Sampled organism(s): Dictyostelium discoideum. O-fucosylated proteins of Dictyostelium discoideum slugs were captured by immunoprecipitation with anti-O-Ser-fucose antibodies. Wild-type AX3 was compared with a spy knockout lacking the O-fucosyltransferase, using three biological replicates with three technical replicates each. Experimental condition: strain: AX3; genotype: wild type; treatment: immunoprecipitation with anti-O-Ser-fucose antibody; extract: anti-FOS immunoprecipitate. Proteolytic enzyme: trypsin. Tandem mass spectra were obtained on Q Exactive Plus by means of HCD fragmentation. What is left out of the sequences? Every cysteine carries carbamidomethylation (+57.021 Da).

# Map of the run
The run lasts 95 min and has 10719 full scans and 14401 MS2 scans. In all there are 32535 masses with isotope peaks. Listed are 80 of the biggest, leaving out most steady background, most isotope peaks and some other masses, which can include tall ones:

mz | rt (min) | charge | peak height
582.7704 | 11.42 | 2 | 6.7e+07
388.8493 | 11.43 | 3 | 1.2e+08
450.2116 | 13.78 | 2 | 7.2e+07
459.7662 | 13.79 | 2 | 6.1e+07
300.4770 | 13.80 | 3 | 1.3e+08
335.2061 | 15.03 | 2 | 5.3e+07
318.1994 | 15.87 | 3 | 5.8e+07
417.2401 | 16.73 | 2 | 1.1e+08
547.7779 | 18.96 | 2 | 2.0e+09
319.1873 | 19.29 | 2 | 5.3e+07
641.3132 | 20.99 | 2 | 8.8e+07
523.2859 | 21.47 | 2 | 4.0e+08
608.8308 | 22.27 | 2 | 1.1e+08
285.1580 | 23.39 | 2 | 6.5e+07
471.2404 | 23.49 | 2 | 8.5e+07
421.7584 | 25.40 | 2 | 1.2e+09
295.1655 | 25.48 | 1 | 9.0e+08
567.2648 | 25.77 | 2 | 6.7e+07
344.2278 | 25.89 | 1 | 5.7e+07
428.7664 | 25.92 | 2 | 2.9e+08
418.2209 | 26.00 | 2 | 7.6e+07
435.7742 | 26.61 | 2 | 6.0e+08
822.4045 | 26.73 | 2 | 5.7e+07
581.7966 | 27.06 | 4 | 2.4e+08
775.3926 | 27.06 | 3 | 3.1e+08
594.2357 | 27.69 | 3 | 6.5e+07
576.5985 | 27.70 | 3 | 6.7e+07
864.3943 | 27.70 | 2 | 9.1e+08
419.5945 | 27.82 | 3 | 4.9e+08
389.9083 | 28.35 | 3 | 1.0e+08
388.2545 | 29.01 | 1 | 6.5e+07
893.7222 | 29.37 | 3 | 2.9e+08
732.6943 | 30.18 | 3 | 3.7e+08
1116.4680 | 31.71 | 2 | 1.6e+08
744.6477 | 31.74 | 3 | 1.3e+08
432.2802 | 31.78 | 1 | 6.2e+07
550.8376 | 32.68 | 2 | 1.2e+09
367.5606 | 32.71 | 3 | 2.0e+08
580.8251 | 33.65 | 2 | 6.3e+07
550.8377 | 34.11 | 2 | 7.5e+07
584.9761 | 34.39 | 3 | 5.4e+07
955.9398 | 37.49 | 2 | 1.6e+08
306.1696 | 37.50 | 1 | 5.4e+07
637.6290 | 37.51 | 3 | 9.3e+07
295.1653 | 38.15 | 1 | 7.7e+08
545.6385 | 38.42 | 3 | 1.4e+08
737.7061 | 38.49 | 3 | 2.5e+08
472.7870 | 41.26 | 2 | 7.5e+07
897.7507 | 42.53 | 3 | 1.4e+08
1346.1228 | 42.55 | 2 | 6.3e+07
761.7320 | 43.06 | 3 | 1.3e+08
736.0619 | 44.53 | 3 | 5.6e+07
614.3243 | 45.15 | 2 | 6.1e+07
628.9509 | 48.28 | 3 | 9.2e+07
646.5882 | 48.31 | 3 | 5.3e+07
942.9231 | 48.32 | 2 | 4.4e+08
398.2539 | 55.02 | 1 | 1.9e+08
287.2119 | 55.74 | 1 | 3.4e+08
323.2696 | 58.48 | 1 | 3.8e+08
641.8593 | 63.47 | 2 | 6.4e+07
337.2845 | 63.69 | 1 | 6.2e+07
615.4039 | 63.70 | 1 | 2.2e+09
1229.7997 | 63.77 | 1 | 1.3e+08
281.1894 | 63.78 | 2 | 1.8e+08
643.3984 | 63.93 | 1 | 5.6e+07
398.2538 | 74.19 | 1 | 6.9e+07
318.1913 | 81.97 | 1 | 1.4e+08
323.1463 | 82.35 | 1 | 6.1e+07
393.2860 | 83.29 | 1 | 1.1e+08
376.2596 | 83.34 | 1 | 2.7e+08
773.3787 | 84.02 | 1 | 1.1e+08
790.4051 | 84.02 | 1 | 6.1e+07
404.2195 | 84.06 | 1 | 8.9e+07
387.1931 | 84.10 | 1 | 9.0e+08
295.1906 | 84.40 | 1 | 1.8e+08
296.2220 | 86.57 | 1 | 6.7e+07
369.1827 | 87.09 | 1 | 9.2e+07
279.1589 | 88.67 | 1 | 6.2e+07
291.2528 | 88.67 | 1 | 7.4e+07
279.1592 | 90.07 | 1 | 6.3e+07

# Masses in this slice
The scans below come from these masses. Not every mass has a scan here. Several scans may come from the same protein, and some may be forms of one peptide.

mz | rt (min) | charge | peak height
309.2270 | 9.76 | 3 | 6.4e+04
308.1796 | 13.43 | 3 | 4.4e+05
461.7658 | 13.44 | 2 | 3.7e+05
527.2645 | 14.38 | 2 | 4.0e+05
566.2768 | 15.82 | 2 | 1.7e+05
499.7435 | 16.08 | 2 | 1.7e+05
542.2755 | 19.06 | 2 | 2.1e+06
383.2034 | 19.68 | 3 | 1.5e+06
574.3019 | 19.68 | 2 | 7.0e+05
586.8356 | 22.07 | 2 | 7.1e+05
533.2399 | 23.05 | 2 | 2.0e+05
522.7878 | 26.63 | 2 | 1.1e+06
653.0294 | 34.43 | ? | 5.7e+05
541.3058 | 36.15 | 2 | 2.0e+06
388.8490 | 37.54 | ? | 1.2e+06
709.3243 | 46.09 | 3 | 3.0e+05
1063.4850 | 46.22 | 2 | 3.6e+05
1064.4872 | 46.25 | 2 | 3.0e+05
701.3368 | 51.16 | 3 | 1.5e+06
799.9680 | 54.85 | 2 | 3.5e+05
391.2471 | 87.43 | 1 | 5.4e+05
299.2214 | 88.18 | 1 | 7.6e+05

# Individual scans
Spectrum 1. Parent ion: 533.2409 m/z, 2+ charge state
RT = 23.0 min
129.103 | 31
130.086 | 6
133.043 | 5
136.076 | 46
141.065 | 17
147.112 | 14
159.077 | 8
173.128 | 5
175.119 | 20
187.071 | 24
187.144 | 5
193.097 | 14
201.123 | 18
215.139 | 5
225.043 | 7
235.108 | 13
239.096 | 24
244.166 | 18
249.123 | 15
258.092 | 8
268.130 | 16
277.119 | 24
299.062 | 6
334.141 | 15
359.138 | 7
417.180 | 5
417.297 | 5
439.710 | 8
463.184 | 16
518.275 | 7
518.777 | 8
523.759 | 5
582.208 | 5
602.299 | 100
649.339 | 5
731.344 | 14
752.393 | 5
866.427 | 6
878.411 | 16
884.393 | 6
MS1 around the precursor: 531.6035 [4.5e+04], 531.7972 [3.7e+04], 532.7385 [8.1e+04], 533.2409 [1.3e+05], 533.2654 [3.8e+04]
Interpretation: ADFEPCTPK isolated at M+1
Confidence in the match: 99%
Fragment assignments: y1-H2O (129.10), y1-NH3 (130.09), immonium C(cam) (133.04), y1 (147.11), a2 (159.08), b2 (187.07), y2 (244.17), int. FE-CO (249.12), int. PC (258.09), int. FE (277.12), b3 (334.14), int. PCT (359.14), y7^2 (439.71), b4 (463.18), y5 (602.30), y6 (731.34), y7 (878.41)

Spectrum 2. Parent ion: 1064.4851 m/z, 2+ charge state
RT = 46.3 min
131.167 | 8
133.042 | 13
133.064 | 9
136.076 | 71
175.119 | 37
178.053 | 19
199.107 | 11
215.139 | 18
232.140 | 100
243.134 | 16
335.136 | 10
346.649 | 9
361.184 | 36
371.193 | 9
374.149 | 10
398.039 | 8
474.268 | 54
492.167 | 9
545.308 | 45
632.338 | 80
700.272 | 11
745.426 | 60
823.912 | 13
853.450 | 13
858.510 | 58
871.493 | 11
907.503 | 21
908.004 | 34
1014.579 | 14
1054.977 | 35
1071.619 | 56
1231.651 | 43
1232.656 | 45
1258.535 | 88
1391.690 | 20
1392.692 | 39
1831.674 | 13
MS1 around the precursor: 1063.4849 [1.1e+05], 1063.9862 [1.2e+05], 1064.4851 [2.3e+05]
Interpretation: SDYNGPTCCGGVILSALEGR isolated at M+2
Confidence in the match: 70%
Competing matches: SDYN[+0.9840]GPTCCGGVILSALEGR isolated at M+1 (25%)
The extra dalton could be deamidation or an isotope peak.
Fragment assignments (best match): immonium C(cam) (133.04), immonium Y (136.08), y1 (175.12), int. PT (199.11), int. LE-CO (215.14), y2 (232.14), int. LE (243.13), int. YNG (335.14), y3 (361.18), int. ALEG (371.19), int. CGGV (374.15), y4 (474.27), y5 (545.31), y6 (632.34), y7 (745.43), y16^2 (823.91), y8 (858.51), y10 (1014.58), precursor-NH3^2 (1054.98), y11 (1071.62), y12 (1231.65), y12 iso1 (1232.66), y13 (1391.69), y13 iso1 (1392.69)

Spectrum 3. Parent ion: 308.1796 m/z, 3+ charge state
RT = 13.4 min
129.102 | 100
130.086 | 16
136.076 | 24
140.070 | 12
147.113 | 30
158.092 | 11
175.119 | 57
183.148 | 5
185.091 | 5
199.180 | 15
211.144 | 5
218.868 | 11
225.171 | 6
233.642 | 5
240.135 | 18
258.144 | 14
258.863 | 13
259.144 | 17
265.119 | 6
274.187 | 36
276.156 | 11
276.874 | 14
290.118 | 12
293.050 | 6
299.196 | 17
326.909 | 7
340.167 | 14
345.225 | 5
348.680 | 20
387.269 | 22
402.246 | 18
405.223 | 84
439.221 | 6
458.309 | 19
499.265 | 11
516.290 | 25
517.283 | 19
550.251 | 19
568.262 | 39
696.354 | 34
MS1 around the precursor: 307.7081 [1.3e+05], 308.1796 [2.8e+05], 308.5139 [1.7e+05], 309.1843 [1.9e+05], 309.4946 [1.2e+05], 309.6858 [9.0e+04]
Interpretation: IIKEYEK
Confidence in the match: 99%
Fragment assignments: y1-H2O (129.10), y1-NH3 (130.09), immonium Y (136.08), y1 (147.11), a2 (199.18), y2-H2O (258.14), y2 (276.16), y5-NH3^2 (340.17), y5^2 (348.68), y6^2 (405.22), y3 (439.22), y4-H2O (550.25), y4 (568.26), y5 (696.35)

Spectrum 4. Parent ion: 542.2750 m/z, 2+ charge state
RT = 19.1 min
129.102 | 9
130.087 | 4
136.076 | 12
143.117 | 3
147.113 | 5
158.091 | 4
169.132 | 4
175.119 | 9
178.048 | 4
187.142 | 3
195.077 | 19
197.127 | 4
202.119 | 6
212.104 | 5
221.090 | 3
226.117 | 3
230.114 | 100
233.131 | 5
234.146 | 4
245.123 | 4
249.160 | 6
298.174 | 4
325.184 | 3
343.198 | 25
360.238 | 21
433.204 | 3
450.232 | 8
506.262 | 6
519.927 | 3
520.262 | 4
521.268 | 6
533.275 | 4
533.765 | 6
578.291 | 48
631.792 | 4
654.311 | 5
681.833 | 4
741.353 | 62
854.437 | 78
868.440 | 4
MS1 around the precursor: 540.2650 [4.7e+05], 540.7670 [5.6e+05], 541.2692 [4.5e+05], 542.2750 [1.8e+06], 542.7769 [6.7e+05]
Interpretation: TQLYGASTSR
Confidence in the match: 99%
Fragment assignments: immonium Y (136.08), y1-NH3 (158.09), y1 (175.12), a2 (202.12), b2-H2O (212.10), b2 (230.11), y2-NH3 (245.12), b3-H2O (325.18), b3 (343.20), y4-NH3 (433.20), y4 (450.23), b4 (506.26), y5 (521.27), precursor-H2O^2 (533.28), precursor-NH3^2 (533.77), y6 (578.29), y7 (741.35), y8 (854.44)

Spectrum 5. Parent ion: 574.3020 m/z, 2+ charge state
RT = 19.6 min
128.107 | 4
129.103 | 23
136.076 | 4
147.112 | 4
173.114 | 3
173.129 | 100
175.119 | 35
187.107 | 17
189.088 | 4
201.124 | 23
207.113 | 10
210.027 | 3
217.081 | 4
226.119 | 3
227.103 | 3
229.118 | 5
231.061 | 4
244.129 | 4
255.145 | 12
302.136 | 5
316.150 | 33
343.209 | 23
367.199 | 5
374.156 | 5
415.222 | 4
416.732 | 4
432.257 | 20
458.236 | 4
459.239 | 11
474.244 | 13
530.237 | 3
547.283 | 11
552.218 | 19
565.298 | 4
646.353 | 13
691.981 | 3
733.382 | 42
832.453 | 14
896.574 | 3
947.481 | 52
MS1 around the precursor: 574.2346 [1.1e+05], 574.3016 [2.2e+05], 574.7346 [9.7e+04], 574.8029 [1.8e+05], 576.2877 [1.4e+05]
Interpretation: SIDVSVDKER
Confidence in the match: 99%
Fragment assignments: a2 (173.13), y1 (175.12), int. VS (187.11), b2 (201.12), int. ID (229.12), int. DK (244.13), int. DVS (302.14), b3 (316.15), y6^2 (367.20), b4 (415.22), y7^2 (416.73), y3 (432.26), y8^2 (474.24), y4 (547.28), precursor-H2O^2 (565.30), y5 (646.35), y6 (733.38), y7 (832.45), y8 (947.48)

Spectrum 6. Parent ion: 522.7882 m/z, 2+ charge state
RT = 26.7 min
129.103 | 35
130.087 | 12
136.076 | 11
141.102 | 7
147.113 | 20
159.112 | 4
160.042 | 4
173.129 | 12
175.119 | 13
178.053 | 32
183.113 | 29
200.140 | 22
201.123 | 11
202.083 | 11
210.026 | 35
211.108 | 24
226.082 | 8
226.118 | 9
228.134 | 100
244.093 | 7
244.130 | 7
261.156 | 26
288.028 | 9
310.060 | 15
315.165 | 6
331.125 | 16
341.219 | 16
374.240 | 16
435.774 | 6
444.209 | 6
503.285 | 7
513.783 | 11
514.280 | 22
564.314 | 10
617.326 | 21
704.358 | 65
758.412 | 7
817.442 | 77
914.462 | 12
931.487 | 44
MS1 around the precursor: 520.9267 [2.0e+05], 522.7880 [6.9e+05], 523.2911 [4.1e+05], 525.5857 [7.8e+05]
Interpretation: INLSNELNK
Confidence in the match: 99%
Fragment assignments: y1-H2O (129.10), y1-NH3 (130.09), y1 (147.11), int. LS-CO (173.13), int. LS-H2O (183.11), a2 (200.14), int. LS (201.12), int. SN (202.08), b2-NH3 (211.11), int. NE-H2O (226.08), b2 (228.13), int. NE (244.09), y2-NH3 (244.13), y2 (261.16), int. NLS (315.17), int. SNE (331.13), b3 (341.22), y3 (374.24), int. LSNE (444.21), y4 (503.29), precursor-H2O^2 (513.78), precursor-NH3^2 (514.28), y5 (617.33), y6 (704.36), y7 (817.44), y8-NH3 (914.46), y8 (931.49)

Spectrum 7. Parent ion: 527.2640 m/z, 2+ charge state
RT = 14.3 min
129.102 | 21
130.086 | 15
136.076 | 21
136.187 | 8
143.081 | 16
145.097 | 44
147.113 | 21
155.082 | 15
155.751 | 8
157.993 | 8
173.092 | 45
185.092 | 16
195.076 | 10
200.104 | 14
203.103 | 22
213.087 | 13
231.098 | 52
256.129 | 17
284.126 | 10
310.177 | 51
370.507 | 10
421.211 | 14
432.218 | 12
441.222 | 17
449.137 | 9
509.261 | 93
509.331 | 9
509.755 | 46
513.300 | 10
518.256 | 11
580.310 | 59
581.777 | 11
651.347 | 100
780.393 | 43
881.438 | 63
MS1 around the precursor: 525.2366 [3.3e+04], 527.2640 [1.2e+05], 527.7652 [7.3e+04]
Interpretation: ATTEAAAQYK
Confidence in the match: 99%
Fragment assignments: y1-H2O (129.10), y1-NH3 (130.09), immonium Y (136.08), int. AA (143.08), a2 (145.10), y1 (147.11), b2-H2O (155.08), b2 (173.09), int. TT-H2O (185.09), int. AQ (200.10), int. TT (203.10), int. TE-H2O (213.09), int. TE (231.10), b3-H2O (256.13), y2 (310.18), y3-NH3 (421.21), y8-H2O^2 (432.22), y8^2 (441.22), precursor-H2O^2 (518.26), y5 (580.31), y6 (651.35), y7 (780.39), y8 (881.44)

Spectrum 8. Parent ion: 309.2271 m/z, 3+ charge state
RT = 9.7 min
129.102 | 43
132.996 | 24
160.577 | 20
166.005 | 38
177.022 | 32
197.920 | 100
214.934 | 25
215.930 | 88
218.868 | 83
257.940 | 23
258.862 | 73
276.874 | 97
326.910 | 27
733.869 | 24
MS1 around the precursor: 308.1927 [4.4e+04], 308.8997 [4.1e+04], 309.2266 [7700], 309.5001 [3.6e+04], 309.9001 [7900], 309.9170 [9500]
Interpretation: none found

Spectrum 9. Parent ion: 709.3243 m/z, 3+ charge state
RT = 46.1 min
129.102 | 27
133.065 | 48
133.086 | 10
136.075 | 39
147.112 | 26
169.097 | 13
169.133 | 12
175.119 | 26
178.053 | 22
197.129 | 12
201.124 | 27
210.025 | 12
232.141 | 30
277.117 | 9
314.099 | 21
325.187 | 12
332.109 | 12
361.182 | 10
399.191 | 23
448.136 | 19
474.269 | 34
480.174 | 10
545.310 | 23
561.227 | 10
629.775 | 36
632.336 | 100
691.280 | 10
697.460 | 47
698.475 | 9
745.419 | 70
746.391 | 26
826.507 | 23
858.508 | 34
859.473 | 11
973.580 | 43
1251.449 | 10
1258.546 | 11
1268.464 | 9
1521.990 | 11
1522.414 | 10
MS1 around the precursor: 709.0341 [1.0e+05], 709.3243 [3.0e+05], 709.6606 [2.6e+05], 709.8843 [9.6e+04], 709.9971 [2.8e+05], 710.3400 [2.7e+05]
Interpretation: SDYNGPTCCGGVILSALEGR
Confidence in the match: 90%
Fragment assignments: immonium Y (136.08), y1 (175.12), int. LS (201.12), y2 (232.14), y3 (361.18), y4 (474.27), b4 (480.17), y5 (545.31), y6 (632.34), y7 (745.42), y8 (858.51), b12-NH3 (1251.45), b12 (1268.46)

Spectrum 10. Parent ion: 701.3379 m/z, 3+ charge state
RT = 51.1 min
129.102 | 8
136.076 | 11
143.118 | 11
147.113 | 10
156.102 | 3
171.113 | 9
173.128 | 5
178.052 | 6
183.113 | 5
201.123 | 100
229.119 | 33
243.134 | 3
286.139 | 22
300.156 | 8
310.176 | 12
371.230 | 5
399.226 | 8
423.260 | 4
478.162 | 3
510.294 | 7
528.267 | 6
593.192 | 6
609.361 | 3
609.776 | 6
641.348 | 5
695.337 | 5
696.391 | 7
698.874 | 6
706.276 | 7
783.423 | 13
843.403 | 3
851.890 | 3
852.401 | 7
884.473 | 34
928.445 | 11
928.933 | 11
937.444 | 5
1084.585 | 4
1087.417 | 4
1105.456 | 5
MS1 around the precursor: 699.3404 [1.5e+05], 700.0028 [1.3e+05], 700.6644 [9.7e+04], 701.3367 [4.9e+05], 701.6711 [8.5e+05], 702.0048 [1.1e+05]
Interpretation: unknown

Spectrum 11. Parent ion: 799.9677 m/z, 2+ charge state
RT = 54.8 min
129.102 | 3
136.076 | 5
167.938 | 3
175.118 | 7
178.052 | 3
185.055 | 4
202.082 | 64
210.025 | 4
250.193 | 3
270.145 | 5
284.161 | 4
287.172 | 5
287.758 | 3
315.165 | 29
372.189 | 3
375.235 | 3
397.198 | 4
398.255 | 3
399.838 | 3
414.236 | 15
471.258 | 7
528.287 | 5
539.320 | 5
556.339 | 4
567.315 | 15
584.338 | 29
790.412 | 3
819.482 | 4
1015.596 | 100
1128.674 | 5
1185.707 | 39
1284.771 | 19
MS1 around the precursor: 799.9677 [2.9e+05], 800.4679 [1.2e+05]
Interpretation: SNIVGLPVSMLLLSR
Confidence in the match: 99%
Fragment assignments: y1 (175.12), b2-NH3 (185.06), b2 (202.08), int. PVS (284.16), a3 (287.17), b3 (315.17), y3 (375.24), b4 (414.24), b5 (471.26), int. PVSML (528.29), y10-NH3^2 (556.34), b6-NH3 (567.32), b6 (584.34), y7 (819.48), y9 (1015.60), y10 (1128.67), y11 (1185.71), y12 (1284.77)

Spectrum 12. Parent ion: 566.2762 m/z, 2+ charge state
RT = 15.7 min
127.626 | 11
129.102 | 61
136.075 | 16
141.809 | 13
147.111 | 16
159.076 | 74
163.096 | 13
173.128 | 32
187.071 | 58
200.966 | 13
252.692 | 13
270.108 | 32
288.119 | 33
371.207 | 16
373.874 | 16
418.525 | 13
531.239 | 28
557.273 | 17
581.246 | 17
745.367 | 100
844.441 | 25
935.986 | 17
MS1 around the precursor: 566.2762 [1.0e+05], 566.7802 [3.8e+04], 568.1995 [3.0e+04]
Interpretation: DATVTICHSK
Confidence in the match: 99%
Fragment assignments: y1-H2O (129.10), y1 (147.11), a2 (159.08), b2 (187.07), b3-H2O (270.11), b3 (288.12), y3 (371.21), y4 (531.24), precursor-H2O^2 (557.27), y6 (745.37), y7 (844.44)

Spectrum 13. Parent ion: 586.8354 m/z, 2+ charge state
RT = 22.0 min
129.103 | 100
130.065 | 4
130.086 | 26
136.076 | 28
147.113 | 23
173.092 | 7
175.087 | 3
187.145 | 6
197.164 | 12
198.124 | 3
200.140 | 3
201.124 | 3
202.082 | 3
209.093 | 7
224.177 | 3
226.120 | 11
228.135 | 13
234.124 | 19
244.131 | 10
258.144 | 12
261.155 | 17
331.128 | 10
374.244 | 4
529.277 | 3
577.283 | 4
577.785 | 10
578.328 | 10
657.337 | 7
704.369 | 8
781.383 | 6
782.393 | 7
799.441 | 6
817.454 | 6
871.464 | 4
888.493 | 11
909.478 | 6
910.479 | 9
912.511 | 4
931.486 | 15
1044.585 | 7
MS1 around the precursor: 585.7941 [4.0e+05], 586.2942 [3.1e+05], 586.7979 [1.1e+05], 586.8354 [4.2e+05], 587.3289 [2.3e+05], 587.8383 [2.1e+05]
Against scan 6, this peptide measures about 128.09 Da heavier. The peaks in common include scan 6's y1, y2, y3, y6, y7 and y8.
Interpretation: KINLSNELNK
Confidence in the match: 99%
Fragment assignments: y1-H2O (129.10), y1-NH3 (130.09), y1 (147.11), b2-H2O (224.18), y2-NH3 (244.13), y2 (261.16), int. SNE (331.13), y3 (374.24), precursor-NH3^2 (578.33), y6 (704.37), b7-NH3 (782.39), b7 (799.44), y7 (817.45), b8 (912.51), y8 (931.49), y9 (1044.59)

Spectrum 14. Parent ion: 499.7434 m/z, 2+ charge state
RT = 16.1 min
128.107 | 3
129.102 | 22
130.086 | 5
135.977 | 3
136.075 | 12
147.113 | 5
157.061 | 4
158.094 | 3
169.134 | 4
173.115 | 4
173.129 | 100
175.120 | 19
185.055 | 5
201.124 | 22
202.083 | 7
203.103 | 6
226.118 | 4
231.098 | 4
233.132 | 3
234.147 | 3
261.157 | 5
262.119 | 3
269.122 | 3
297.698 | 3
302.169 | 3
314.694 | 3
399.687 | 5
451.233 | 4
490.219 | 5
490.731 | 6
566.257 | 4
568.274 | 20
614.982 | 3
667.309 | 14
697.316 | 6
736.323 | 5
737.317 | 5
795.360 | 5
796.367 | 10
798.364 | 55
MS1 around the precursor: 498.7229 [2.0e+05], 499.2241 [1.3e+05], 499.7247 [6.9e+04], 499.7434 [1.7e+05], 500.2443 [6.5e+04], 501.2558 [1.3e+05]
Interpretation: SITEGSYNK
Confidence in the match: 80%
Fragment assignments: y1-H2O (129.10), y1-NH3 (130.09), immonium Y (136.08), y1 (147.11), a2 (173.13), b2 (201.12), int. TE-CO (203.10), int. TE (231.10), y2 (261.16), b3 (302.17), y7^2 (399.69), y5 (568.27), y6 (697.32), y7 (798.36)
Looks chimeric with: SNQTDFER/2 at m/z 498.72, with y1 (175.12), b2 (202.08), y3 (451.23), y4 (566.26), y5 (667.31), y6 (795.36)

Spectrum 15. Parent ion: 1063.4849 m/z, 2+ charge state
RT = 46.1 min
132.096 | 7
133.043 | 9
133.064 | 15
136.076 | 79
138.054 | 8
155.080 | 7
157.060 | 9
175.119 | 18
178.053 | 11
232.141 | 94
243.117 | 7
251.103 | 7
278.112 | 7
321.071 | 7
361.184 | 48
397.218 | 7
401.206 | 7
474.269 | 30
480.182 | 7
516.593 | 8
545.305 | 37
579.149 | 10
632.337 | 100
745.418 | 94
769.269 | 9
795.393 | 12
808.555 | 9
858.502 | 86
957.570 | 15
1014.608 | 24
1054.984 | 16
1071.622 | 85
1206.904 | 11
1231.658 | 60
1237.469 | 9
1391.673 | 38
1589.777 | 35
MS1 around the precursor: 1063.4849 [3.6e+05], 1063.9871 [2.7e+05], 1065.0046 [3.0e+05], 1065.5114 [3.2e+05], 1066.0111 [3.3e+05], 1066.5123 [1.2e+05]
Same neutral mass as scan 9, at another charge and at about the same time. Shared peaks include scan 9's y1, y2, y3, y4, y5, y6, y7 and y8.
Interpretation: SDYNGPTCCGGVILSALEGR
Confidence in the match: 99%
Fragment assignments: immonium C(cam) (133.04), immonium Y (136.08), int. GP (155.08), y1 (175.12), y2 (232.14), int. YN (278.11), int. CC (321.07), y3 (361.18), int. SALE (401.21), y4 (474.27), y5 (545.31), y6 (632.34), y7 (745.42), y15^2 (795.39), y8 (858.50), y9 (957.57), y10 (1014.61), precursor-NH3^2 (1054.98), y11 (1071.62), y12 (1231.66), y13 (1391.67), y15 (1589.78)

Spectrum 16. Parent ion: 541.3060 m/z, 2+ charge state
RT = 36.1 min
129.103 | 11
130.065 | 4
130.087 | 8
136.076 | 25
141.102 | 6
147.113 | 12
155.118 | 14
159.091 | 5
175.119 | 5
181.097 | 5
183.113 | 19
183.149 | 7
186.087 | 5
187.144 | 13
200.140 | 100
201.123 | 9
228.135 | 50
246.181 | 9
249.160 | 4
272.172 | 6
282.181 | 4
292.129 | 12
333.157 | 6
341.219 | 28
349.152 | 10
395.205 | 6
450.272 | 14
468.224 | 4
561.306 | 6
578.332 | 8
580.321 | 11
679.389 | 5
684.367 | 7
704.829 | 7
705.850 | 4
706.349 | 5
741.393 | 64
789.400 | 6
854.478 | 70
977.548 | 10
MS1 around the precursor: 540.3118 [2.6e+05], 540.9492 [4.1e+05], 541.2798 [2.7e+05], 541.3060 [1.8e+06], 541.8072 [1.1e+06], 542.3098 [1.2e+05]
Interpretation: NLIYQGFVK
Confidence in the match: 99%
Fragment assignments: y1-H2O (129.10), y1-NH3 (130.09), immonium Y (136.08), y1 (147.11), int. QG (186.09), a2 (200.14), b2 (228.14), y2 (246.18), int. YQ (292.13), int. QGF (333.16), b3 (341.22), int. YQG (349.15), y4 (450.27), y5-NH3 (561.31), y5 (578.33), y6 (741.39), y7 (854.48)

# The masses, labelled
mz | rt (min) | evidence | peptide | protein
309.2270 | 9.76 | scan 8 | unlabelled | -
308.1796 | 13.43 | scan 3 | IIKEYEK | vatE
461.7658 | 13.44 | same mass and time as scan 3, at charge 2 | IIKEYEK | vatE
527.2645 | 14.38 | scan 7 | ATTEAAAQYK | vatE
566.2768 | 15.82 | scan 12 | DATVTICHSK | Methenyl tetrahydrofolate cyclohydrolase / NADP-dependent methylene H4F dehydrogenase (Q54RI8)
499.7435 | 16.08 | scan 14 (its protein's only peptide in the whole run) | SITEGSYNK (uncertain) | psmD8-1, if the peptide is right (rests on one peptide)
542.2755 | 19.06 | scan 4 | TQLYGASTSR | vatE
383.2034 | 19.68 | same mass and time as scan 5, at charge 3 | SIDVSVDKER | vatE
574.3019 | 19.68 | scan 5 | SIDVSVDKER | vatE
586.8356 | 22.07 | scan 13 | KINLSNELNK | vatE
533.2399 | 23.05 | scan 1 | ADFEPCTPK isolated at M+1 | Methenyl tetrahydrofolate cyclohydrolase / NADP-dependent methylene H4F dehydrogenase (Q54RI8)
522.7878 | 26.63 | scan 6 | INLSNELNK | vatE
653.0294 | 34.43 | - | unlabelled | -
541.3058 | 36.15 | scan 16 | NLIYQGFVK | vatE
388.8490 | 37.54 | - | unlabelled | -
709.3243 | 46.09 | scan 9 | SDYNGPTCCGGVILSALEGR | vatE
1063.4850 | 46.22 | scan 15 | SDYNGPTCCGGVILSALEGR | vatE
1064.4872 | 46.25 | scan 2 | SDYNGPTCCGGVILSALEGR isolated at M+2 (uncertain) | vatE
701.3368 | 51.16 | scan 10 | unlabelled | -
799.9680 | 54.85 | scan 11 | SNIVGLPVSMLLLSR | Methenyl tetrahydrofolate cyclohydrolase / NADP-dependent methylene H4F dehydrogenase (Q54RI8)
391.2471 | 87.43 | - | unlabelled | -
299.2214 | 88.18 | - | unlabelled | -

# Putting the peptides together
- Scans 1, 11 and 12: 3 peptides of Methenyl tetrahydrofolate cyclohydrolase / NADP-dependent methylene H4F dehydrogenase (DDB_G0283121, Q54RI8). These scans cover residues 143-151 and 175-199 of its 292 residues.
- Scans 2, 3, 4, 5, 6, 7, 9, 13, 15 and 16: 8 peptides of V-type proton ATPase subunit E (vatE, O00780). These scans cover residues 51-57, 67-76, 116-124, 145-154, 160-169, 177-196 and 220-229 of its 233 residues.